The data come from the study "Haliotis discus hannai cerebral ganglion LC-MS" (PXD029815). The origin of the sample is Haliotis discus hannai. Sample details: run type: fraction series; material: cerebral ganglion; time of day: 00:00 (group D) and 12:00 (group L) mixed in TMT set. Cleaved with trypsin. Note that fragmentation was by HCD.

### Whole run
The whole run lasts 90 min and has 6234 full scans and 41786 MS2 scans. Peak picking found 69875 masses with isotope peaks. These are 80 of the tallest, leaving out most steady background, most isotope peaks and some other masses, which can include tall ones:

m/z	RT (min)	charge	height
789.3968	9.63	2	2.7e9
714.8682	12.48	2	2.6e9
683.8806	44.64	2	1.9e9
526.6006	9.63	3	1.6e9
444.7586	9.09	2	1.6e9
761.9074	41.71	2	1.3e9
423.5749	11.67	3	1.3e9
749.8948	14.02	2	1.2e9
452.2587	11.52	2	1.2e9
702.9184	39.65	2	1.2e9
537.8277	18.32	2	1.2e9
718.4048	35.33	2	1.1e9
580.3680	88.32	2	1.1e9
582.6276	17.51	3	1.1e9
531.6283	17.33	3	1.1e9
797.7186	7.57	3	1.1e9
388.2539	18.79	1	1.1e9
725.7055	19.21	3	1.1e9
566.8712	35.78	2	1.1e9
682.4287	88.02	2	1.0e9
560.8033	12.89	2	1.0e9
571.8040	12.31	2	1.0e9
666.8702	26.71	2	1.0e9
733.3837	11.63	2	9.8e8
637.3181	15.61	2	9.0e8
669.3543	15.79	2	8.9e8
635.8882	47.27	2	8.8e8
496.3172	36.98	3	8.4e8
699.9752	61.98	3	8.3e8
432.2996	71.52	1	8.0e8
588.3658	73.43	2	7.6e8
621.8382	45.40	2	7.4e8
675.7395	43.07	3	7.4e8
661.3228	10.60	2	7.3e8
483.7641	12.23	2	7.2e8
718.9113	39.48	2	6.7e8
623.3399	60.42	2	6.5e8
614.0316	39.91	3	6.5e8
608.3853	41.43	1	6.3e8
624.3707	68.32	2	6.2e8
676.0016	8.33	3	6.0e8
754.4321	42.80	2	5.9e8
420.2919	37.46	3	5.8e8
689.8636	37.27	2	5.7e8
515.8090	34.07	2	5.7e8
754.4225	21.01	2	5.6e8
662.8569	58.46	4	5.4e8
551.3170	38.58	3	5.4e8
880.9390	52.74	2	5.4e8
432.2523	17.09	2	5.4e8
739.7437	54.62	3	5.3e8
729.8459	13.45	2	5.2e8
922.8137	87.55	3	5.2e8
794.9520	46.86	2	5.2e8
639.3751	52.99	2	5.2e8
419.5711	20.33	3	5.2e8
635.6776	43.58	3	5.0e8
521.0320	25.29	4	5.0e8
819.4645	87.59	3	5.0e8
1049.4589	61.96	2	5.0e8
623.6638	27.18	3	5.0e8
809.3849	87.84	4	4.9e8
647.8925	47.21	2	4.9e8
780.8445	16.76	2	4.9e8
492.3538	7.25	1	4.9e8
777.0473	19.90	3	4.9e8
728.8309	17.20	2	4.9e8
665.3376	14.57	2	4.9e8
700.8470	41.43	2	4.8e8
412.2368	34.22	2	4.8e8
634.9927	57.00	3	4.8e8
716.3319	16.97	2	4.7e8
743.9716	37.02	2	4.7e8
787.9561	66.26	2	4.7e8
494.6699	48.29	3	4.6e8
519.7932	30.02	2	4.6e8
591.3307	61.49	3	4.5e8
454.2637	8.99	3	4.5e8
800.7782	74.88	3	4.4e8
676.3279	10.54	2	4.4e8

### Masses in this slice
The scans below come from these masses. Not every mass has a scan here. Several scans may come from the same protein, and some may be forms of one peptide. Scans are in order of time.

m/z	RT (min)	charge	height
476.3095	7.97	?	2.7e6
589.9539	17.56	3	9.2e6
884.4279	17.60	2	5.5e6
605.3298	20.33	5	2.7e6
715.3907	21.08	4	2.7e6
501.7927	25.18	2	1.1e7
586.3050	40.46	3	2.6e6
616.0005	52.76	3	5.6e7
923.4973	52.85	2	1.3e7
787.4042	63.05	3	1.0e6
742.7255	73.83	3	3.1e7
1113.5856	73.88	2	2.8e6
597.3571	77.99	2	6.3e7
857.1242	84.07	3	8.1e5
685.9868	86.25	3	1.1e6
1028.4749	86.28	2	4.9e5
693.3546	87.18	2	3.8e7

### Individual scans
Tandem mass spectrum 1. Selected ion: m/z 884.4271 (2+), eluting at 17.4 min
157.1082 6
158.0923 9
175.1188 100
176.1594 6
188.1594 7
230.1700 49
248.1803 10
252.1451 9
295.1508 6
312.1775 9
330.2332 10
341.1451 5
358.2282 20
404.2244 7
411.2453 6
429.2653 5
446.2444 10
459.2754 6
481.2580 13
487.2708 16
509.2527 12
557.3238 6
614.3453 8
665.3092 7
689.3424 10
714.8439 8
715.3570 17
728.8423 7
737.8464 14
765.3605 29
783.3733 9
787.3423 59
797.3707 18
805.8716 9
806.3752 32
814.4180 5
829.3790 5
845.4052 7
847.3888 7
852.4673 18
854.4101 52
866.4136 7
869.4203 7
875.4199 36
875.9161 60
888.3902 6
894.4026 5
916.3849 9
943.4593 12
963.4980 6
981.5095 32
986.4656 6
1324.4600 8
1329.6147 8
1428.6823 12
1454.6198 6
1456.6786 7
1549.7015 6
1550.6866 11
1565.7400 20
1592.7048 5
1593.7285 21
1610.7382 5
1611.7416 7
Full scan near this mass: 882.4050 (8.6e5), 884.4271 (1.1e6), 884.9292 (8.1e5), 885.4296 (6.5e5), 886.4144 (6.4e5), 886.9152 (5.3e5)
Shortlist:
#1 [+229.1629]-QEYDESGPSIVHR with a sodium ion in place of a proton (+21.982 Da) (unlocalised) (probable)
Marked peaks:
157.1082 6 y1-H2O+
158.0923 9 y1-NH3+
175.1188 100 y1+
176.1594 6 none
188.1594 7 none
230.1700 49 intact tag
248.1803 10 none
252.1451 9 none
295.1508 6 y2-NH3+
312.1775 9 y2+
330.2332 10 a1+
341.1451 5 none
358.2282 20 b1+
404.2244 7 none
411.2453 6 y3+
429.2653 5 none
446.2444 10 none
459.2754 6 none
481.2580 13 a2+
487.2708 16 none
509.2527 12 b2+
557.3238 6 none
614.3453 8 none
665.3092 7 none
689.3424 10 none
714.8439 8 none
715.3570 17 none
728.8423 7 none
737.8464 14 none
765.3605 29 none
783.3733 9 none
787.3423 59 b4+
797.3707 18 b12++
805.8716 9 none
806.3752 32 none
814.4180 5 none
829.3790 5 none
845.4052 7 none
847.3888 7 none
852.4673 18 y8+
854.4101 52 none
866.4136 7 none
869.4203 7 none
875.4199 36 precursor-H2O++
875.9161 60 precursor-NH3++
888.3902 6 a5+
894.4026 5 none
916.3849 9 b5+
943.4593 12 none
963.4980 6 y9-H2O+
981.5095 32 y9+
986.4656 6 none
1324.4600 8 none
1329.6147 8 none
1428.6823 12 a11+
1454.6198 6 none
1456.6786 7 b11+
1549.7015 6 none
1550.6866 11 none
1565.7400 20 a12+
1592.7048 5 none
1593.7285 21 b12+
1610.7382 5 none
1611.7416 7 none

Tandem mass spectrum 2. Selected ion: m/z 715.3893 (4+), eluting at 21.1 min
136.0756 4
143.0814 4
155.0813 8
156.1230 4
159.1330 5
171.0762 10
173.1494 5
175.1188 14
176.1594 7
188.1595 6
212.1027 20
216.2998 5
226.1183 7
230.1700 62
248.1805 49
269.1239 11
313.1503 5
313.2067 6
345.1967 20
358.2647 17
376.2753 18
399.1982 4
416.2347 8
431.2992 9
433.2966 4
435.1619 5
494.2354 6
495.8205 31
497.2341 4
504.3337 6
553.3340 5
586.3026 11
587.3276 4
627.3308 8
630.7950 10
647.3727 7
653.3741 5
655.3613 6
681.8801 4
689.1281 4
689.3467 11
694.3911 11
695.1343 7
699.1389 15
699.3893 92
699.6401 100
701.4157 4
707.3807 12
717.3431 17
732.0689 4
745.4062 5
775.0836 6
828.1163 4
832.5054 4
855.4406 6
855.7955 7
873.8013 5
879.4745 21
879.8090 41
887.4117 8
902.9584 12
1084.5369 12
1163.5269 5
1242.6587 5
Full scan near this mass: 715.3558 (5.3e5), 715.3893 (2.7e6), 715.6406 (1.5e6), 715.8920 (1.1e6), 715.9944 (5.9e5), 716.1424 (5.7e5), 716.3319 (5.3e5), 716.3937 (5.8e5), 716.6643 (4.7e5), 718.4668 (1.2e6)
Shortlist:
#1 [+229.1629]-M[+15.9949]VNEAENYK[+229.1629]AEDEK[+229.1629]QK[+229.1629] (probable)
Marked peaks:
136.0756 4 Imm-Y
143.0814 4 none
155.0813 8 none
156.1230 4 none
159.1330 5 none
171.0762 10 none
173.1494 5 none
175.1188 14 none
176.1594 7 none
188.1595 6 none
212.1027 20 none
216.2998 5 none
226.1183 7 none
230.1700 62 intact tag
248.1805 49 none
269.1239 11 none
313.1503 5 none
313.2067 6 none
345.1967 20 none
358.2647 17 y1-H2O+
376.2753 18 y1+
399.1982 4 none
416.2347 8 none
431.2992 9 y3++
433.2966 4 none
435.1619 5 none
494.2354 6 none
495.8205 31 y4++
497.2341 4 none
504.3337 6 y2+
553.3340 5 y5++
586.3026 11 none
587.3276 4 none
627.3308 8 none
630.7950 10 none
647.3727 7 y10+++
653.3741 5 y7++
655.3613 6 b4-CH4SO+
681.8801 4 none
689.1281 4 none
689.3467 11 none
694.3911 11 none
695.1343 7 none
699.1389 15 none
699.3893 92 precursor-CH4SO++++
699.6401 100 precursor-CH4SO++++ M+1
701.4157 4 none
707.3807 12 none
717.3431 17 none
732.0689 4 none
745.4062 5 none
775.0836 6 none
828.1163 4 y15+++
832.5054 4 none
855.4406 6 b6-CH4SO+
855.7955 7 none
873.8013 5 none
879.4745 21 none
879.8090 41 none
887.4117 8 none
902.9584 12 none
1084.5369 12 none
1163.5269 5 none
1242.6587 5 none

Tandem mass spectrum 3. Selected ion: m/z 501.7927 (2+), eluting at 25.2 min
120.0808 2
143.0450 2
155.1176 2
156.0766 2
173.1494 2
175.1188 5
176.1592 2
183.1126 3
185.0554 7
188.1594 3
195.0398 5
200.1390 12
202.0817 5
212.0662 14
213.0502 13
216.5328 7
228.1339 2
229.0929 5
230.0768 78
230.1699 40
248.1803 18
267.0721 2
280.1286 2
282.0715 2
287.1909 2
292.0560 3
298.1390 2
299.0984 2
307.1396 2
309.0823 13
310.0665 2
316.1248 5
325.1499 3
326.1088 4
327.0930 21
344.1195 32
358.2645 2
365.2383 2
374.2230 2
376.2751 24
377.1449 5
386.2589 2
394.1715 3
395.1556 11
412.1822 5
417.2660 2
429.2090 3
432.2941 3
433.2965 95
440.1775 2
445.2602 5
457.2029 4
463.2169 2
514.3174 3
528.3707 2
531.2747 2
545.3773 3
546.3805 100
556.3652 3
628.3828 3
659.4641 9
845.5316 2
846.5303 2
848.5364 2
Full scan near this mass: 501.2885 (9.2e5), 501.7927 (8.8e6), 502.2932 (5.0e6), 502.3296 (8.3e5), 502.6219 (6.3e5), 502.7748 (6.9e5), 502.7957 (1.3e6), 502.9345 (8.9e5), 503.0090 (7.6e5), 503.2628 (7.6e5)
Shortlist:
#1 DNNILGK[+229.1629] (confident)
Marked peaks:
120.0808 2 none
143.0450 2 none
155.1176 2 none
156.0766 2 none
173.1494 2 none
175.1188 5 none
176.1592 2 none
183.1126 3 none
185.0554 7 none
188.1594 3 none
195.0398 5 none
200.1390 12 int. NI-CO
202.0817 5 a2+
212.0662 14 b2-H2O+
213.0502 13 b2-NH3+
216.5328 7 none
228.1339 2 int. NI
229.0929 5 int. NN
230.0768 78 b2+
230.1699 40 intact tag
248.1803 18 none
267.0721 2 none
280.1286 2 none
282.0715 2 none
287.1909 2 none
292.0560 3 none
298.1390 2 none
299.0984 2 none
307.1396 2 none
309.0823 13 none
310.0665 2 none
316.1248 5 a3+
325.1499 3 none
326.1088 4 b3-H2O+
327.0930 21 b3-NH3+
344.1195 32 b3+
358.2645 2 y1-H2O+
365.2383 2 none
374.2230 2 none
376.2751 24 y1+
377.1449 5 none
386.2589 2 none
394.1715 3 none
395.1556 11 none
412.1822 5 none
417.2660 2 none
429.2090 3 a4+
432.2941 3 none
433.2965 95 y2+
440.1775 2 b4-NH3+
445.2602 5 none
457.2029 4 b4+
463.2169 2 none
514.3174 3 none
528.3707 2 y3-H2O+
531.2747 2 none
545.3773 3 none
546.3805 100 y3+
556.3652 3 none
628.3828 3 none
659.4641 9 y4+
845.5316 2 none
846.5303 2 none
848.5364 2 none

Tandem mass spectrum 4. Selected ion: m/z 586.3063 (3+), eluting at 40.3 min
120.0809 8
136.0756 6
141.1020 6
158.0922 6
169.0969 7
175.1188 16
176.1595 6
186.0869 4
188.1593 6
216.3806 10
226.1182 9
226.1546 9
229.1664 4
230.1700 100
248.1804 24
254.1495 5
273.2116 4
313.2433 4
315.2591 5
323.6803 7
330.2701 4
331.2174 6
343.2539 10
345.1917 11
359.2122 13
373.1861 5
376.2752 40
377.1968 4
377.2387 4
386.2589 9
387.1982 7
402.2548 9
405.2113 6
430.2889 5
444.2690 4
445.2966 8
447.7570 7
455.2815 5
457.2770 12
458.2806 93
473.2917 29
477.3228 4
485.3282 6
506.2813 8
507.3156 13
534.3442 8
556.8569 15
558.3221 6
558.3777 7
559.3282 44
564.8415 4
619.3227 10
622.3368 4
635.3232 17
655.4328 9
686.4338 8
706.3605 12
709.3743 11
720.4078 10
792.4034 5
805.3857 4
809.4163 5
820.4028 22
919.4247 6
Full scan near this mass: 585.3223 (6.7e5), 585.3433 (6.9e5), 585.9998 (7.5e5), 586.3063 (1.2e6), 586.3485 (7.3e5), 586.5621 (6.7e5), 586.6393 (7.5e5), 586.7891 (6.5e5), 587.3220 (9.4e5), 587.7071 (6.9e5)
Shortlist:
#1 [+229.1629]-FEEANVQSDMK[+229.1629] with an M+1 precursor (confident)
Marked peaks:
120.0809 8 Imm-F
136.0756 6 none
141.1020 6 none
158.0922 6 none
169.0969 7 none
175.1188 16 none
176.1595 6 none
186.0869 4 none
188.1593 6 none
216.3806 10 none
226.1182 9 none
226.1546 9 none
229.1664 4 none
230.1700 100 intact tag
248.1804 24 none
254.1495 5 none
273.2116 4 none
313.2433 4 none
315.2591 5 none
323.6803 7 none
330.2701 4 none
331.2174 6 none
343.2539 10 none
345.1917 11 none
359.2122 13 none
373.1861 5 none
376.2752 40 y1+
377.1968 4 none
377.2387 4 b1+
386.2589 9 none
387.1982 7 none
402.2548 9 none
405.2113 6 none
430.2889 5 none
444.2690 4 none
445.2966 8 none
447.7570 7 none
455.2815 5 none
457.2770 12 none
458.2806 93 none
473.2917 29 none
477.3228 4 none
485.3282 6 none
506.2813 8 b2+
507.3156 13 y2+
534.3442 8 none
556.8569 15 none
558.3221 6 none
558.3777 7 none
559.3282 44 none
564.8415 4 none
619.3227 10 none
622.3368 4 y3+
635.3232 17 b3+
655.4328 9 none
686.4338 8 none
706.3605 12 b4+
709.3743 11 y4+
720.4078 10 none
792.4034 5 a5+
805.3857 4 none
809.4163 5 none
820.4028 22 b5+
919.4247 6 none

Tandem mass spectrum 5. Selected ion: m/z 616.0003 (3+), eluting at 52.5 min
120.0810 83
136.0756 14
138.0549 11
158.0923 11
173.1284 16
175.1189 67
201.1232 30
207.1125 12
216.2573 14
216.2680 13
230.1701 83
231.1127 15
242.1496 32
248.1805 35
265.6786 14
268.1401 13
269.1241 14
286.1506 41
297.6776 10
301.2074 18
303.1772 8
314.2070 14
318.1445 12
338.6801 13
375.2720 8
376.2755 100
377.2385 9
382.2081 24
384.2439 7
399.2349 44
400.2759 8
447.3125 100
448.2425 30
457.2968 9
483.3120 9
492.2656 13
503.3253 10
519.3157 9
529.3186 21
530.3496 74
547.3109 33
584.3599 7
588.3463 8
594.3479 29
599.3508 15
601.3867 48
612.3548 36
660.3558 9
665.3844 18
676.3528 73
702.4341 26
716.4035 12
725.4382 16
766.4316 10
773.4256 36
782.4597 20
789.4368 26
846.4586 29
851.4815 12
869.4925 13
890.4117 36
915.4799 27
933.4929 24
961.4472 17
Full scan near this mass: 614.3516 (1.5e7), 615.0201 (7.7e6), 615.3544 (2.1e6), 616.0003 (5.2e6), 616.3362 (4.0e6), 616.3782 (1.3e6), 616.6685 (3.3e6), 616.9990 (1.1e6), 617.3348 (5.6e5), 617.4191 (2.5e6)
Shortlist:
#1 [+229.1629]-AM[+15.9949]VELGSFTAM[+15.9949]AK[+229.1629] (confident)
Marked peaks:
120.0810 83 Imm-F
136.0756 14 none
138.0549 11 none
158.0923 11 none
173.1284 16 none
175.1189 67 none
201.1232 30 none
207.1125 12 none
216.2573 14 none
216.2680 13 none
230.1701 83 intact tag
231.1127 15 none
242.1496 32 none
248.1805 35 none
265.6786 14 y3-CH4SO++
268.1401 13 none
269.1241 14 none
286.1506 41 none
297.6776 10 y3++
301.2074 18 b1+
303.1772 8 none
314.2070 14 none
318.1445 12 none
338.6801 13 none
375.2720 8 none
376.2755 100 y1+
377.2385 9 none
382.2081 24 none
384.2439 7 b2-CH4SO+
399.2349 44 none
400.2759 8 none
447.3125 100 y2+
448.2425 30 b2+
457.2968 9 none
483.3120 9 b3-CH4SO+
492.2656 13 none
503.3253 10 none
519.3157 9 a3+
529.3186 21 none
530.3496 74 y3-CH4SO+
547.3109 33 b3+
584.3599 7 none
588.3463 8 none
594.3479 29 y3+
599.3508 15 none
601.3867 48 y4-CH4SO+
612.3548 36 b4-CH4SO+
660.3558 9 none
665.3844 18 y4+
676.3528 73 b4+
702.4341 26 y5-CH4SO+
716.4035 12 none
725.4382 16 b5-CH4SO+
766.4316 10 y5+
773.4256 36 none
782.4597 20 b6-CH4SO+
789.4368 26 b5+
846.4586 29 b6+
851.4815 12 none
869.4925 13 b7-CH4SO+
890.4117 36 none
915.4799 27 b7-H2O+
933.4929 24 b7+
961.4472 17 none

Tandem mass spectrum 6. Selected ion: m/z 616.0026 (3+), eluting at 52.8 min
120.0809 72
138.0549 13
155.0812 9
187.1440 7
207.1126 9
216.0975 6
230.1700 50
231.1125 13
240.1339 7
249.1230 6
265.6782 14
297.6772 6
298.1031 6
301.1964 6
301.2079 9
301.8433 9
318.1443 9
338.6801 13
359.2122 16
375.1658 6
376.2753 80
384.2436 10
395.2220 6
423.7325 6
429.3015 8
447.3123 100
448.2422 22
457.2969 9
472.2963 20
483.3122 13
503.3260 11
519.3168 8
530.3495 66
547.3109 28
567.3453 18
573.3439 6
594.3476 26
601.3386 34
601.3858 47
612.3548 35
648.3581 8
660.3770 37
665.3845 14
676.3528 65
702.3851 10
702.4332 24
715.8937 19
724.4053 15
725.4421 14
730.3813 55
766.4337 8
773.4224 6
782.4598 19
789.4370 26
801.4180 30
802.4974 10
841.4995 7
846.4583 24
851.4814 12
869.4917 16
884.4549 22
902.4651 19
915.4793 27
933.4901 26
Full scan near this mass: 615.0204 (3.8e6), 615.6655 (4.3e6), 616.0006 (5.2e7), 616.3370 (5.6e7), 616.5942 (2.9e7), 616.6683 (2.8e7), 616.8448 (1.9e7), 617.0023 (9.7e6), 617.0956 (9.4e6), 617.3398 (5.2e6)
The same precursor as scan 5 and at about the same time. Recurring here: scan 5's b6+, b7+, y1+, y2+, y3+, y3++, y4+ and y5+.
Shortlist:
#1 [+229.1629]-AM[+15.9949]VELGSFTAM[+15.9949]AK[+229.1629] (confident)
Marked peaks:
120.0809 72 Imm-F
138.0549 13 none
155.0812 9 none
187.1440 7 none
207.1126 9 none
216.0975 6 none
230.1700 50 intact tag
231.1125 13 int. FT-H2O
240.1339 7 none
249.1230 6 int. FT
265.6782 14 y3-CH4SO++
297.6772 6 y3++
298.1031 6 none
301.1964 6 none
301.2079 9 b1+
301.8433 9 none
318.1443 9 none
338.6801 13 none
359.2122 16 none
375.1658 6 none
376.2753 80 y1+
384.2436 10 b2-CH4SO+
395.2220 6 none
423.7325 6 none
429.3015 8 y2-H2O+
447.3123 100 y2+
448.2422 22 b2+
457.2969 9 none
472.2963 20 none
483.3122 13 b3-CH4SO+
503.3260 11 none
519.3168 8 a3+
530.3495 66 y3-CH4SO+
547.3109 28 b3+
567.3453 18 none
573.3439 6 none
594.3476 26 y3+
601.3386 34 none
601.3858 47 y4-CH4SO+
612.3548 35 b4-CH4SO+
648.3581 8 y4-NH3+
660.3770 37 none
665.3845 14 y4+
676.3528 65 b4+
702.3851 10 none
702.4332 24 y5-CH4SO+
715.8937 19 none
724.4053 15 none
725.4421 14 b5-CH4SO+
730.3813 55 none
766.4337 8 y5+
773.4224 6 none
782.4598 19 b6-CH4SO+
789.4370 26 b5+
801.4180 30 none
802.4974 10 none
841.4995 7 none
846.4583 24 b6+
851.4814 12 none
869.4917 16 b7-CH4SO+
884.4549 22 none
902.4651 19 none
915.4793 27 b7-H2O+
933.4901 26 b7+

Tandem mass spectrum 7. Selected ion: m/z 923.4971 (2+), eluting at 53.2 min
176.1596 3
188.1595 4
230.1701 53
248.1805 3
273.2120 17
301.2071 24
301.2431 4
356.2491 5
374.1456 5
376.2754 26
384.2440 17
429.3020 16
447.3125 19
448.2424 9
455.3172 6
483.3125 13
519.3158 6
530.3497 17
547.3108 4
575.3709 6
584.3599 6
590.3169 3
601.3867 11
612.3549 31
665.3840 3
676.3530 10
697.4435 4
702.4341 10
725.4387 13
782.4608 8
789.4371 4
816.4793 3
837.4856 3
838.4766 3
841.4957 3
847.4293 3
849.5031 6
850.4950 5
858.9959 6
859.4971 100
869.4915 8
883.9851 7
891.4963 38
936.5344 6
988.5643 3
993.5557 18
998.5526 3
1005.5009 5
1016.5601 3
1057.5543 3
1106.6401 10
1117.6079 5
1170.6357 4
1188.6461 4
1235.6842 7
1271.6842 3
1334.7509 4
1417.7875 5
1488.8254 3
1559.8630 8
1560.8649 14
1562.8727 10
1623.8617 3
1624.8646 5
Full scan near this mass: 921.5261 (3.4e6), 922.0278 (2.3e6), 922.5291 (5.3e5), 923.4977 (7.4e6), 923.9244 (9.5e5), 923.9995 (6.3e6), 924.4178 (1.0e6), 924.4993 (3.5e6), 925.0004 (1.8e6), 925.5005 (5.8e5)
The same neutral mass as scan 5, at another charge. The peaks in common include scan 5's b1+, b2+, b3+, b4+, b5+, y1+, y2+ and y4+.
Shortlist:
#1 [+229.1629]-AM[+15.9949]VELGSFTAM[+15.9949]AK[+229.1629] (confident)
Marked peaks:
176.1596 3 none
188.1595 4 none
230.1701 53 intact tag
248.1805 3 none
273.2120 17 a1+
301.2071 24 b1+
301.2431 4 none
356.2491 5 none
374.1456 5 none
376.2754 26 y1+
384.2440 17 b2-CH4SO+
429.3020 16 y2-H2O+
447.3125 19 y2+
448.2424 9 b2+
455.3172 6 none
483.3125 13 b3-CH4SO+
519.3158 6 a3+
530.3497 17 y3-CH4SO+
547.3108 4 b3+
575.3709 6 none
584.3599 6 none
590.3169 3 none
601.3867 11 y4-CH4SO+
612.3549 31 b4-CH4SO+
665.3840 3 y4+
676.3530 10 b4+
697.4435 4 none
702.4341 10 y5-CH4SO+
725.4387 13 b5-CH4SO+
782.4608 8 b6-CH4SO+
789.4371 4 b5+
816.4793 3 none
837.4856 3 none
838.4766 3 none
841.4957 3 none
847.4293 3 none
849.5031 6 y6-CH4SO+
850.4950 5 none
858.9959 6 none
859.4971 100 none
869.4915 8 b7-CH4SO+
883.9851 7 none
891.4963 38 precursor-CH4SO++
936.5344 6 y7-CH4SO+
988.5643 3 none
993.5557 18 y8-CH4SO+
998.5526 3 none
1005.5009 5 none
1016.5601 3 b8-CH4SO+
1057.5543 3 y8+
1106.6401 10 y9-CH4SO+
1117.6079 5 b9-CH4SO+
1170.6357 4 y9+
1188.6461 4 b10-CH4SO+
1235.6842 7 y10-CH4SO+
1271.6842 3 none
1334.7509 4 y11-CH4SO+
1417.7875 5 none
1488.8254 3 none
1559.8630 8 none
1560.8649 14 none
1562.8727 10 none
1623.8617 3 none
1624.8646 5 none

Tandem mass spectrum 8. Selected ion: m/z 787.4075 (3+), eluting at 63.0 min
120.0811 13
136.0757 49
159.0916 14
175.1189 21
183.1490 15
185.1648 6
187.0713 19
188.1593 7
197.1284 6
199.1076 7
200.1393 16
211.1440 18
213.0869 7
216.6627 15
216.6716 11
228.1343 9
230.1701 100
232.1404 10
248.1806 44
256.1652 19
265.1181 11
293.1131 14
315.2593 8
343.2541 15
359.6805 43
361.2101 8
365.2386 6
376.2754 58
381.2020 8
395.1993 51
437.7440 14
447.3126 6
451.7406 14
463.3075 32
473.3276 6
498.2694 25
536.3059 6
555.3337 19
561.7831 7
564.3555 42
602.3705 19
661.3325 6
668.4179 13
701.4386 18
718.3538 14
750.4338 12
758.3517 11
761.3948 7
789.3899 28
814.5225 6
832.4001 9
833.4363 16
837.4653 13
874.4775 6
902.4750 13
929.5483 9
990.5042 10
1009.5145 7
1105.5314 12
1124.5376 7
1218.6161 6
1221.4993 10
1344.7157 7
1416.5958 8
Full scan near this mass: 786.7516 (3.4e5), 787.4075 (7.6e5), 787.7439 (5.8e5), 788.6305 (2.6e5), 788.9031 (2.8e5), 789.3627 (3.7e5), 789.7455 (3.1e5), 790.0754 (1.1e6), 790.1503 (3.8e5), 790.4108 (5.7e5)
Shortlist:
#1 [+229.1629]-TTGIVLDSGDGVTHTVPIYEG (possible)
Marked peaks:
120.0811 13 none
136.0757 49 Imm-Y
159.0916 14 none
175.1189 21 none
183.1490 15 none
185.1648 6 none
187.0713 19 y2-H2O+
188.1593 7 none
197.1284 6 none
199.1076 7 none
200.1393 16 none
211.1440 18 none
213.0869 7 none
216.6627 15 none
216.6716 11 none
228.1343 9 none
230.1701 100 intact tag
232.1404 10 none
248.1806 44 none
256.1652 19 none
265.1181 11 none
293.1131 14 none
315.2593 8 none
343.2541 15 none
359.6805 43 none
361.2101 8 none
365.2386 6 none
376.2754 58 none
381.2020 8 none
395.1993 51 none
437.7440 14 none
447.3126 6 none
451.7406 14 none
463.3075 32 none
473.3276 6 none
498.2694 25 none
536.3059 6 none
555.3337 19 none
561.7831 7 none
564.3555 42 none
602.3705 19 b4+
661.3325 6 none
668.4179 13 none
701.4386 18 b5+
718.3538 14 none
750.4338 12 none
758.3517 11 none
761.3948 7 none
789.3899 28 none
814.5225 6 b6+
832.4001 9 none
833.4363 16 b15-H2O++
837.4653 13 none
874.4775 6 none
902.4750 13 none
929.5483 9 b7+
990.5042 10 none
1009.5145 7 none
1105.5314 12 none
1124.5376 7 none
1218.6161 6 none
1221.4993 10 none
1344.7157 7 b12+
1416.5958 8 none

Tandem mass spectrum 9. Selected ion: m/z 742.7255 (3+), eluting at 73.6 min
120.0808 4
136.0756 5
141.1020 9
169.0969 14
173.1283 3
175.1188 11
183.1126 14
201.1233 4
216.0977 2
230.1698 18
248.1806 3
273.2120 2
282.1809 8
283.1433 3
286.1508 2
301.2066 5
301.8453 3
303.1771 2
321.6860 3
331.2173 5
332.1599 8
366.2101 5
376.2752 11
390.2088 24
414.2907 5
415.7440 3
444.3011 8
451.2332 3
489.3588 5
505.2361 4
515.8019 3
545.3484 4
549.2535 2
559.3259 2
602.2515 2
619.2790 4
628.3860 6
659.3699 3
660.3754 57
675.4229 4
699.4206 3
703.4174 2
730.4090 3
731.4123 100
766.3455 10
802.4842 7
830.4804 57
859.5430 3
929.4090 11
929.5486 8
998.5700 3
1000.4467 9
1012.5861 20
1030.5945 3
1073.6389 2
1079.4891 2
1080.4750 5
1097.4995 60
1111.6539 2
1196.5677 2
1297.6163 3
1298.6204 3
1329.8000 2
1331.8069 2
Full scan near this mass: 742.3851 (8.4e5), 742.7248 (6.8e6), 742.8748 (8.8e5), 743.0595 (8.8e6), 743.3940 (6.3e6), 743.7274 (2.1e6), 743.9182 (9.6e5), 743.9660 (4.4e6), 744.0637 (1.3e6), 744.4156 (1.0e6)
Shortlist:
#1 [+229.1629]-TITDAVVTVPAYFNDSQR (confident)
Marked peaks:
120.0808 4 Imm-F
136.0756 5 Imm-Y
141.1020 9 int. PA-CO
169.0969 14 int. PA
173.1283 3 int. VT-CO
175.1188 11 y1+
183.1126 14 int. VT-H2O
201.1233 4 int. VT
216.0977 2 int. SQ
230.1698 18 intact tag
248.1806 3 none
273.2120 2 none
282.1809 8 none
283.1433 3 none
286.1508 2 y2-NH3+
301.2066 5 none
301.8453 3 none
303.1771 2 y2+
321.6860 3 none
331.2173 5 b1+
332.1599 8 int. PAY
366.2101 5 none
376.2752 11 none
390.2088 24 y3+
414.2907 5 none
415.7440 3 none
444.3011 8 b2+
451.2332 3 none
489.3588 5 none
505.2361 4 y4+
515.8019 3 none
545.3484 4 b3+
549.2535 2 y9++
559.3259 2 none
602.2515 2 y5-NH3+
619.2790 4 y5+
628.3860 6 none
659.3699 3 none
660.3754 57 b4+
675.4229 4 none
699.4206 3 none
703.4174 2 a5+
730.4090 3 none
731.4123 100 b5+
766.3455 10 y6+
802.4842 7 a6+
830.4804 57 b6+
859.5430 3 none
929.4090 11 y7+
929.5486 8 b7+
998.5700 3 none
1000.4467 9 y8+
1012.5861 20 b8-H2O+
1030.5945 3 b8+
1073.6389 2 none
1079.4891 2 y9-H2O+
1080.4750 5 y9-NH3+
1097.4995 60 y9+
1111.6539 2 b9-H2O+
1196.5677 2 y10+
1297.6163 3 y11+
1298.6204 3 y11+ M+1
1329.8000 2 none
1331.8069 2 none

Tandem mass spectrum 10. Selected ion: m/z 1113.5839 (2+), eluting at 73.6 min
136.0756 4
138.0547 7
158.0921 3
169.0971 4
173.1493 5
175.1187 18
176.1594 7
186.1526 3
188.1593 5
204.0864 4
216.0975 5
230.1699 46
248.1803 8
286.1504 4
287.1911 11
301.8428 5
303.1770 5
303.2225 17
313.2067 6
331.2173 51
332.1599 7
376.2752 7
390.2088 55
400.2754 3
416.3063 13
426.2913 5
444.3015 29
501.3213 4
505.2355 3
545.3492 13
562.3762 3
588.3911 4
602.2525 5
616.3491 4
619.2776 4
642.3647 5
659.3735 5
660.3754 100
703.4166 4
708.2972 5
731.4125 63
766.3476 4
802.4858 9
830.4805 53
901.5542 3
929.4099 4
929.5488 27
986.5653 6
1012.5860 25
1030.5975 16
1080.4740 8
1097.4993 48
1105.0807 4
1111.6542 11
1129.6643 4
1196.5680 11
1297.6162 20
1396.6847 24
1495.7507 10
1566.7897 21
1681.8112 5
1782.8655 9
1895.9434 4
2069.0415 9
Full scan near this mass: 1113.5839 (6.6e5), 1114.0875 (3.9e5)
Same neutral mass as scan 9, in a different charge state and at about the same time. Recurring here: that scan's y3+, y4+, y5+, y6+, y7+, y9+, y10+ and y11+.
Shortlist:
#1 [+229.1629]-TITDAVVTVPAYFNDSQR (confident)
Marked peaks:
136.0756 4 Imm-Y
138.0547 7 none
158.0921 3 y1-NH3+
169.0971 4 int. PA
173.1493 5 none
175.1187 18 y1+
176.1594 7 none
186.1526 3 none
188.1593 5 none
204.0864 4 none
216.0975 5 int. SQ
230.1699 46 intact tag
248.1803 8 none
286.1504 4 y2-NH3+
287.1911 11 none
301.8428 5 none
303.1770 5 y2+
303.2225 17 a1+
313.2067 6 none
331.2173 51 b1+
332.1599 7 int. PAY
376.2752 7 none
390.2088 55 y3+
400.2754 3 none
416.3063 13 a2+
426.2913 5 b2-H2O+
444.3015 29 b2+
501.3213 4 none
505.2355 3 y4+
545.3492 13 b3+
562.3762 3 none
588.3911 4 none
602.2525 5 y5-NH3+
616.3491 4 none
619.2776 4 y5+
642.3647 5 b4-H2O+
659.3735 5 none
660.3754 100 b4+
703.4166 4 a5+
708.2972 5 int. PAYFND
731.4125 63 b5+
766.3476 4 y6+
802.4858 9 a6+
830.4805 53 b6+
901.5542 3 a7+
929.4099 4 y7+
929.5488 27 b7+
986.5653 6 none
1012.5860 25 b8-H2O+
1030.5975 16 b8+
1080.4740 8 y9-NH3+
1097.4993 48 y9+
1105.0807 4 none
1111.6542 11 b9-H2O+
1129.6643 4 b9+
1196.5680 11 y10+
1297.6162 20 y11+
1396.6847 24 y12+
1495.7507 10 y13+
1566.7897 21 y14+
1681.8112 5 y15+
1782.8655 9 y16+
1895.9434 4 y17+
2069.0415 9 none

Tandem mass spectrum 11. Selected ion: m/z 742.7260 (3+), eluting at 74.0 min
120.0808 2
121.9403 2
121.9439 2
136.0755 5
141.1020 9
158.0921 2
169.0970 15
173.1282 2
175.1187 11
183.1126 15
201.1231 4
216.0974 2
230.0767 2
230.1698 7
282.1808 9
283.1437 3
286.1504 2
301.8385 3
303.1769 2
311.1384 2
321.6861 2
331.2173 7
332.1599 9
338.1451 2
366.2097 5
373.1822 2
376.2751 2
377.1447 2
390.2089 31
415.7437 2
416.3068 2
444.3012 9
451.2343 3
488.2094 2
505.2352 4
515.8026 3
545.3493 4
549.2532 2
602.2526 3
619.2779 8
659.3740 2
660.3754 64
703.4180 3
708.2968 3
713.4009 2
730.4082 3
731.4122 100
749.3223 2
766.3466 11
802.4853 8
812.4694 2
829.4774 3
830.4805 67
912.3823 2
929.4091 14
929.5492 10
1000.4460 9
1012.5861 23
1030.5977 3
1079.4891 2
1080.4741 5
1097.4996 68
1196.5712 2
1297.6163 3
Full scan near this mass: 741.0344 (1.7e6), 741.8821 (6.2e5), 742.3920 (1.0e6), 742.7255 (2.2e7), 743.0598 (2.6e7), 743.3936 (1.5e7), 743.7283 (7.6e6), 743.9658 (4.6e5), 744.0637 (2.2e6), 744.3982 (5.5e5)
Same precursor as scan 9 and at about the same time. The peaks in common include that scan's y5+, y6+, y7+, y8+, y9+, y9++, y10+ and y11+.
Shortlist:
#1 [+229.1629]-TITDAVVTVPAYFNDSQR (confident)
Marked peaks:
120.0808 2 Imm-F
121.9403 2 none
121.9439 2 none
136.0755 5 Imm-Y
141.1020 9 int. PA-CO
158.0921 2 y1-NH3+
169.0970 15 int. PA
173.1282 2 int. VT-CO
175.1187 11 y1+
183.1126 15 int. VT-H2O
201.1231 4 int. VT
216.0974 2 int. SQ
230.0767 2 int. ND
230.1698 7 intact tag
282.1808 9 none
283.1437 3 int. YF-CO
286.1504 2 y2-NH3+
301.8385 3 none
303.1769 2 y2+
311.1384 2 int. YF
321.6861 2 none
331.2173 7 b1+
332.1599 9 int. PAY
338.1451 2 none
366.2097 5 none
373.1822 2 y3-NH3+
376.2751 2 none
377.1447 2 int. FND
390.2089 31 y3+
415.7437 2 none
416.3068 2 a2+
444.3012 9 b2+
451.2343 3 none
488.2094 2 y4-NH3+
505.2352 4 y4+
515.8026 3 none
545.3493 4 b3+
549.2532 2 y9++
602.2526 3 y5-NH3+
619.2779 8 y5+
659.3740 2 none
660.3754 64 b4+
703.4180 3 a5+
708.2968 3 int. PAYFND
713.4009 2 b5-H2O+
730.4082 3 none
731.4122 100 b5+
749.3223 2 y6-NH3+
766.3466 11 y6+
802.4853 8 a6+
812.4694 2 b6-H2O+
829.4774 3 none
830.4805 67 b6+
912.3823 2 y7-NH3+
929.4091 14 y7+
929.5492 10 b7+
1000.4460 9 y8+
1012.5861 23 b8-H2O+
1030.5977 3 b8+
1079.4891 2 y9-H2O+
1080.4741 5 y9-NH3+
1097.4996 68 y9+
1196.5712 2 y10+
1297.6163 3 y11+

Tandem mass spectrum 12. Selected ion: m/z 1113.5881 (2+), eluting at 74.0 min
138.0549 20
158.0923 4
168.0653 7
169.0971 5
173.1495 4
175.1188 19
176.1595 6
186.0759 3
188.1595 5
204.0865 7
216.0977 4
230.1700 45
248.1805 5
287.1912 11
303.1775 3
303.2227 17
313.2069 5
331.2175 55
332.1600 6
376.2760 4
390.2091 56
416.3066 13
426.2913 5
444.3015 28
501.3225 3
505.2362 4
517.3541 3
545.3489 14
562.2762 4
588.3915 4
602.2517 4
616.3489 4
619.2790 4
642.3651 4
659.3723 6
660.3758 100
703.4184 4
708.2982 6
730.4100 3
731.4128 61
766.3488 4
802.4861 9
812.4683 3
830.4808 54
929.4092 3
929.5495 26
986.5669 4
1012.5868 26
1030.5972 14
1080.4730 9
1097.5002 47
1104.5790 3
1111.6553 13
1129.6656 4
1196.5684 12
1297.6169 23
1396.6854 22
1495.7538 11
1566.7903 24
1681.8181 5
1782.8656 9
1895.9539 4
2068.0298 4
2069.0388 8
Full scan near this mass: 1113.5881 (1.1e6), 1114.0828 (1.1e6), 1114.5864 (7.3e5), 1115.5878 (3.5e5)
Same neutral mass as scan 11, at another charge and at about the same time. Shared peaks include that scan's y3+, y4+, y5+, y6+, y7+, y9+, y10+ and y11+.
Shortlist:
#1 [+229.1629]-TITDAVVTVPAYFNDSQR (confident)
Marked peaks:
138.0549 20 none
158.0923 4 y1-NH3+
168.0653 7 none
169.0971 5 int. PA
173.1495 4 none
175.1188 19 y1+
176.1595 6 none
186.0759 3 none
188.1595 5 none
204.0865 7 none
216.0977 4 int. SQ
230.1700 45 intact tag
248.1805 5 none
287.1912 11 none
303.1775 3 y2+
303.2227 17 a1+
313.2069 5 none
331.2175 55 b1+
332.1600 6 int. PAY
376.2760 4 none
390.2091 56 y3+
416.3066 13 a2+
426.2913 5 b2-H2O+
444.3015 28 b2+
501.3225 3 none
505.2362 4 y4+
517.3541 3 a3+
545.3489 14 b3+
562.2762 4 none
588.3915 4 none
602.2517 4 y5-NH3+
616.3489 4 none
619.2790 4 y5+
642.3651 4 b4-H2O+
659.3723 6 none
660.3758 100 b4+
703.4184 4 a5+
708.2982 6 int. PAYFND
730.4100 3 none
731.4128 61 b5+
766.3488 4 y6+
802.4861 9 a6+
812.4683 3 b6-H2O+
830.4808 54 b6+
929.4092 3 y7+
929.5495 26 b7+
986.5669 4 none
1012.5868 26 b8-H2O+
1030.5972 14 b8+
1080.4730 9 y9-NH3+
1097.5002 47 y9+
1104.5790 3 precursor-H2O++
1111.6553 13 b9-H2O+
1129.6656 4 b9+
1196.5684 12 y10+
1297.6169 23 y11+
1396.6854 22 y12+
1495.7538 11 y13+
1566.7903 24 y14+
1681.8181 5 y15+
1782.8656 9 y16+
1895.9539 4 y17+
2068.0298 4 none
2069.0388 8 none

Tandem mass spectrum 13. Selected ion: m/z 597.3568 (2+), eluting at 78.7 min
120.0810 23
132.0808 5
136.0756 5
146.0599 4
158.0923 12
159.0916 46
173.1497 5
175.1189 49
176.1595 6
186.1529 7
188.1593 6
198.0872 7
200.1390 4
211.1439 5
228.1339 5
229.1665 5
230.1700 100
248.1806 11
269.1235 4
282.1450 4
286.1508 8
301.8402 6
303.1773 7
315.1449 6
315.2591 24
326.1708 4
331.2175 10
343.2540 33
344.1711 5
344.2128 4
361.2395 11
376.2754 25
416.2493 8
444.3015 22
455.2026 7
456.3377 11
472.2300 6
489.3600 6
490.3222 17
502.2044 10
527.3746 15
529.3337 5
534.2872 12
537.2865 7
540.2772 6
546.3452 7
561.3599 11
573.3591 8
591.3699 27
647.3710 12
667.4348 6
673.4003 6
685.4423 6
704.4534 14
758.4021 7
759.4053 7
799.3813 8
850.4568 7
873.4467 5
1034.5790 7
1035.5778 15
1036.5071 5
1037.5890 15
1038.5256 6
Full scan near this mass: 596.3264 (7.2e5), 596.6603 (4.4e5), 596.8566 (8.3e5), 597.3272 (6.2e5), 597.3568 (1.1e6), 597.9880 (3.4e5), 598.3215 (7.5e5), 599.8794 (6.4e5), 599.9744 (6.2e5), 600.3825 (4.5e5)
Shortlist:
#1 [+229.1629]-IFTIWQR with an M+1 precursor (confident)
Marked peaks:
120.0810 23 Imm-F
132.0808 5 none
136.0756 5 none
146.0599 4 none
158.0923 12 y1-NH3+
159.0916 46 Imm-W
173.1497 5 none
175.1189 49 y1+
176.1595 6 none
186.1529 7 none
188.1593 6 none
198.0872 7 none
200.1390 4 none
211.1439 5 none
228.1339 5 none
229.1665 5 none
230.1700 100 intact tag
248.1806 11 none
269.1235 4 none
282.1450 4 none
286.1508 8 y2-NH3+
301.8402 6 none
303.1773 7 y2+
315.1449 6 none
315.2591 24 a1+
326.1708 4 none
331.2175 10 none
343.2540 33 b1+
344.1711 5 none
344.2128 4 none
361.2395 11 none
376.2754 25 none
416.2493 8 none
444.3015 22 none
455.2026 7 none
456.3377 11 none
472.2300 6 y3-NH3+
489.3600 6 none
490.3222 17 b2+
502.2044 10 none
527.3746 15 none
529.3337 5 none
534.2872 12 none
537.2865 7 none
540.2772 6 none
546.3452 7 none
561.3599 11 none
573.3591 8 b3-H2O+
591.3699 27 b3+
647.3710 12 none
667.4348 6 none
673.4003 6 none
685.4423 6 none
704.4534 14 b4+
758.4021 7 none
759.4053 7 none
799.3813 8 none
850.4568 7 y6+
873.4467 5 none
1034.5790 7 none
1035.5778 15 none
1036.5071 5 none
1037.5890 15 none
1038.5256 6 none

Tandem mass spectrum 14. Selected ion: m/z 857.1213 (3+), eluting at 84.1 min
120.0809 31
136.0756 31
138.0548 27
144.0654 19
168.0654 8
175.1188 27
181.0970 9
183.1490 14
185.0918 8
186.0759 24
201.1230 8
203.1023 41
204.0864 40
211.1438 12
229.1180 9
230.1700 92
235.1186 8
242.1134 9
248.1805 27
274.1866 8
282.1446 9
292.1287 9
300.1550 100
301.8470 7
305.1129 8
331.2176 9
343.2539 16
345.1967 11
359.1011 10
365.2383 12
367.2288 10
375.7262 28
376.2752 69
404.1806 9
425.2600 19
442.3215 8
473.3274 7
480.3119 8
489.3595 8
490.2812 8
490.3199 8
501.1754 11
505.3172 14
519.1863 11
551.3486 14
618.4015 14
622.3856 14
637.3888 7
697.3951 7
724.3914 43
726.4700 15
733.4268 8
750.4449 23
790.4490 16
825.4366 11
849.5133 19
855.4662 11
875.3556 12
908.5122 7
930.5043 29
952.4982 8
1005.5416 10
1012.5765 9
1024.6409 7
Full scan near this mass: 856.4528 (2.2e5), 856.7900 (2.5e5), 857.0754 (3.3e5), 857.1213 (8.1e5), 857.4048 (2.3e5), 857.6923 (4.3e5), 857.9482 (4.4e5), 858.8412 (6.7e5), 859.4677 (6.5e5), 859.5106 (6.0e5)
Shortlist:
#1 [+229.1629]-DGVTHTVPIYEGYALPHAIMR (possible)
Marked peaks:
120.0809 31 none
136.0756 31 Imm-Y
138.0548 27 none
144.0654 19 none
168.0654 8 none
175.1188 27 y1+
181.0970 9 none
183.1490 14 none
185.0918 8 none
186.0759 24 none
201.1230 8 none
203.1023 41 none
204.0864 40 none
211.1438 12 none
229.1180 9 none
230.1700 92 intact tag
235.1186 8 none
242.1134 9 none
248.1805 27 none
274.1866 8 none
282.1446 9 none
292.1287 9 none
300.1550 100 none
301.8470 7 none
305.1129 8 none
331.2176 9 none
343.2539 16 none
345.1967 11 b1+
359.1011 10 none
365.2383 12 none
367.2288 10 none
375.7262 28 none
376.2752 69 none
404.1806 9 none
425.2600 19 none
442.3215 8 none
473.3274 7 none
480.3119 8 none
489.3595 8 none
490.2812 8 y4+
490.3199 8 none
501.1754 11 none
505.3172 14 none
519.1863 11 none
551.3486 14 none
618.4015 14 none
622.3856 14 none
637.3888 7 none
697.3951 7 none
724.3914 43 y6+
726.4700 15 none
733.4268 8 none
750.4449 23 none
790.4490 16 none
825.4366 11 none
849.5133 19 none
855.4662 11 none
875.3556 12 none
908.5122 7 y8+
930.5043 29 none
952.4982 8 none
1005.5416 10 none
1012.5765 9 none
1024.6409 7 none

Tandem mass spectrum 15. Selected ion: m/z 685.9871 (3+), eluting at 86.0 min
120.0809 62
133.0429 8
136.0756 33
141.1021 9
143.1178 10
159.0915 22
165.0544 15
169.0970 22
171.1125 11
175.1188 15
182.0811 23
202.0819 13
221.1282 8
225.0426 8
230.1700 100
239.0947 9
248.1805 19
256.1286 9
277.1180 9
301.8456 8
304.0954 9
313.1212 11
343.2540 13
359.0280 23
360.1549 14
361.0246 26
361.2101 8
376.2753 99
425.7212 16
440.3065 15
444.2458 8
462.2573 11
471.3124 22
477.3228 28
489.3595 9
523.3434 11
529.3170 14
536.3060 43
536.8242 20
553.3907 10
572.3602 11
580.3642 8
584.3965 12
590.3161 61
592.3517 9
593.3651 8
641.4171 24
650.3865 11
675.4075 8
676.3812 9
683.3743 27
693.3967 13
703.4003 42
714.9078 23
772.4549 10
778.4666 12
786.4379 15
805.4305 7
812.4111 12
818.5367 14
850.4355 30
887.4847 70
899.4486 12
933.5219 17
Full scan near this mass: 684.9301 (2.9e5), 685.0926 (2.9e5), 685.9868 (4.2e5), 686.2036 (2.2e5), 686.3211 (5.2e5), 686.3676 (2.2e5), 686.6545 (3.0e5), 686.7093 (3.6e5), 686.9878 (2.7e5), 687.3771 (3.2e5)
Shortlist:
#1 [+229.1629]-MTQIM[+15.9949]FETFNSPAMY (confident)
Marked peaks:
120.0809 62 Imm-F
133.0429 8 none
136.0756 33 Imm-Y
141.1021 9 none
143.1178 10 none
159.0915 22 none
165.0544 15 none
169.0970 22 none
171.1125 11 none
175.1188 15 none
182.0811 23 y1+
202.0819 13 none
221.1282 8 none
225.0426 8 none
230.1700 100 intact tag
239.0947 9 none
248.1805 19 none
256.1286 9 int. SPA
277.1180 9 none
301.8456 8 none
304.0954 9 none
313.1212 11 y2+
343.2540 13 none
359.0280 23 none
360.1549 14 none
361.0246 26 none
361.2101 8 b1+
376.2753 99 none
425.7212 16 none
440.3065 15 none
444.2458 8 b2-H2O+
462.2573 11 b2+
471.3124 22 none
477.3228 28 none
489.3595 9 none
523.3434 11 none
529.3170 14 none
536.3060 43 none
536.8242 20 none
553.3907 10 none
572.3602 11 none
580.3642 8 none
584.3965 12 none
590.3161 61 b3+
592.3517 9 none
593.3651 8 none
641.4171 24 none
650.3865 11 none
675.4075 8 a4+
676.3812 9 none
683.3743 27 none
693.3967 13 none
703.4003 42 b4+
714.9078 23 none
772.4549 10 none
778.4666 12 none
786.4379 15 b5-CH4SO+
805.4305 7 none
812.4111 12 none
818.5367 14 none
850.4355 30 b5+
887.4847 70 none
899.4486 12 none
933.5219 17 none

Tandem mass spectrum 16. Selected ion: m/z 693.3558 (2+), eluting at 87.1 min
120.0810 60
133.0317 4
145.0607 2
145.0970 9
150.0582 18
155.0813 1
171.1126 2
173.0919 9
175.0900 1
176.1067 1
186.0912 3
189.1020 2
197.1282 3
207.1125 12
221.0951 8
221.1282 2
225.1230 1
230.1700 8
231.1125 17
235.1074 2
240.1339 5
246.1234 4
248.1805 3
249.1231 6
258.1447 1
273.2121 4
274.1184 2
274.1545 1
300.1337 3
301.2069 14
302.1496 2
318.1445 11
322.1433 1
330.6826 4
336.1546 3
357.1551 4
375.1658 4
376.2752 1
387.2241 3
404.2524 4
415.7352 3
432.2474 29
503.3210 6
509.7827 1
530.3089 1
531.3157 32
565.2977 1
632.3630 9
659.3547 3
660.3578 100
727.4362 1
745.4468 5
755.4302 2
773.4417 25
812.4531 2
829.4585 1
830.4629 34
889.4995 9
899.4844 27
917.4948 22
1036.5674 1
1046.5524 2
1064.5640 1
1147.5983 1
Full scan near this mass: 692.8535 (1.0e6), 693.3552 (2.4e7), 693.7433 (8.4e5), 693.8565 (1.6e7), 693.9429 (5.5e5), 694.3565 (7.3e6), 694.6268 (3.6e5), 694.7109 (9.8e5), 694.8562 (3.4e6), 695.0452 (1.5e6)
Shortlist:
#1 [+229.1629]-AMVELGSFTAM (confident)
Marked peaks:
120.0810 60 Imm-F
133.0317 4 none
145.0607 2 int. GS
145.0970 9 int. TA-CO
150.0582 18 y1+
155.0813 1 int. TA-H2O
171.1126 2 int. LG
173.0919 9 int. TA
175.0900 1 none
176.1067 1 none
186.0912 3 none
189.1020 2 none
197.1282 3 none
207.1125 12 int. SF-CO
221.0951 8 y2+
221.1282 2 int. FT-CO
225.1230 1 none
230.1700 8 intact tag
231.1125 17 int. FT-H2O
235.1074 2 int. SF
240.1339 5 int. LGS-H2O
246.1234 4 none
248.1805 3 none
249.1231 6 int. FT
258.1447 1 int. LGS
273.2121 4 a1+
274.1184 2 none
274.1545 1 none
300.1337 3 none
301.2069 14 b1+
302.1496 2 none
318.1445 11 int. SFT-H2O
322.1433 1 y3+
330.6826 4 none
336.1546 3 int. SFT
357.1551 4 none
375.1658 4 none
376.2752 1 none
387.2241 3 none
404.2524 4 a2+
415.7352 3 none
432.2474 29 b2+
503.3210 6 a3+
509.7827 1 none
530.3089 1 none
531.3157 32 b3+
565.2977 1 none
632.3630 9 a4+
659.3547 3 none
660.3578 100 b4+
727.4362 1 none
745.4468 5 a5+
755.4302 2 b5-H2O+
773.4417 25 b5+
812.4531 2 b6-H2O+
829.4585 1 none
830.4629 34 b6+
889.4995 9 a7+
899.4844 27 b7-H2O+
917.4948 22 b7+
1036.5674 1 a8+
1046.5524 2 b8-H2O+
1064.5640 1 b8+
1147.5983 1 b9-H2O+

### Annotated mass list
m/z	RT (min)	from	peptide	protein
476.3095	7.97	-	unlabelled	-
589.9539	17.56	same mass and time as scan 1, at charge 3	[+229.1629]-QEYDESGPSIVHR + a sodium ion in place of a proton (+21.982 Da) (site open)	Actin (Q6U1K1)
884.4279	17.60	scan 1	[+229.1629]-QEYDESGPSIVHR plus a sodium ion in place of a proton (+21.982 Da), site not determined	Actin (Q6U1K1)
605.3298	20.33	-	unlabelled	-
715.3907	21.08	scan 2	[+229.1629]-M[+15.9949]VNEAENYK[+229.1629]AEDEK[+229.1629]QK[+229.1629]	Heat shock protein 70 (Q2MJK5)
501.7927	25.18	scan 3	DNNILGK[+229.1629]	Heat shock protein 70 (Q2MJK5)
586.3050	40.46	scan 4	[+229.1629]-FEEANVQSDMK[+229.1629] with an M+1 precursor	Heat shock protein 70 (Q2MJK5)
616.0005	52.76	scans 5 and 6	[+229.1629]-AM[+15.9949]VELGSFTAM[+15.9949]AK[+229.1629]	Hemocyanin type 1 (A0A7R6RYX0)
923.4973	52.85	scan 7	[+229.1629]-AM[+15.9949]VELGSFTAM[+15.9949]AK[+229.1629]	Hemocyanin type 1 (A0A7R6RYX0)
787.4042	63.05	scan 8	[+229.1629]-TTGIVLDSGDGVTHTVPIYEG (uncertain)	Actin (Q6U1K1), if the peptide is right
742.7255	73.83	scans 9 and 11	[+229.1629]-TITDAVVTVPAYFNDSQR	Heat shock protein 70 (Q2MJK5)
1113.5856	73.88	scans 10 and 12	[+229.1629]-TITDAVVTVPAYFNDSQR	Heat shock protein 70 (Q2MJK5)
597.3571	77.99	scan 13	[+229.1629]-IFTIWQR with an M+1 precursor	Hemocyanin type 2 (A0A7R6MNQ8)
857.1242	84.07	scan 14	[+229.1629]-DGVTHTVPIYEGYALPHAIMR (only a guess)	Actin (Q6U1K1), if the peptide is right
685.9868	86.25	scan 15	[+229.1629]-MTQIM[+15.9949]FETFNSPAMY	Actin (Q6U1K1)
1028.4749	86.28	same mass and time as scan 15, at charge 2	[+229.1629]-MTQIM[+15.9949]FETFNSPAMY	Actin (Q6U1K1)
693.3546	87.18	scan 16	[+229.1629]-AMVELGSFTAM	Hemocyanin type 1 (A0A7R6RYX0)

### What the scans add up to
- Scans 1 and 15: 2 peptides of Actin (Q6U1K1, Haliotis discus). These scans cover residues 120-134 and 361-373 of its 376 residues. Scans 8 and 14 may belong here too.
- Scans 2, 3, 4, 9, 10, 11 and 12: 4 peptides of Heat shock protein 70 (Q2MJK5, Haliotis discus). These scans cover residues 77-87, 137-154, 451-457 and 517-532 of its 655 residues.
- Scans 5, 6, 7 and 16: 2 peptides of Hemocyanin type 1 (A0A7R6RYX0, Haliotis discus). These scans cover residues 3361-3373 of its 3420 residues.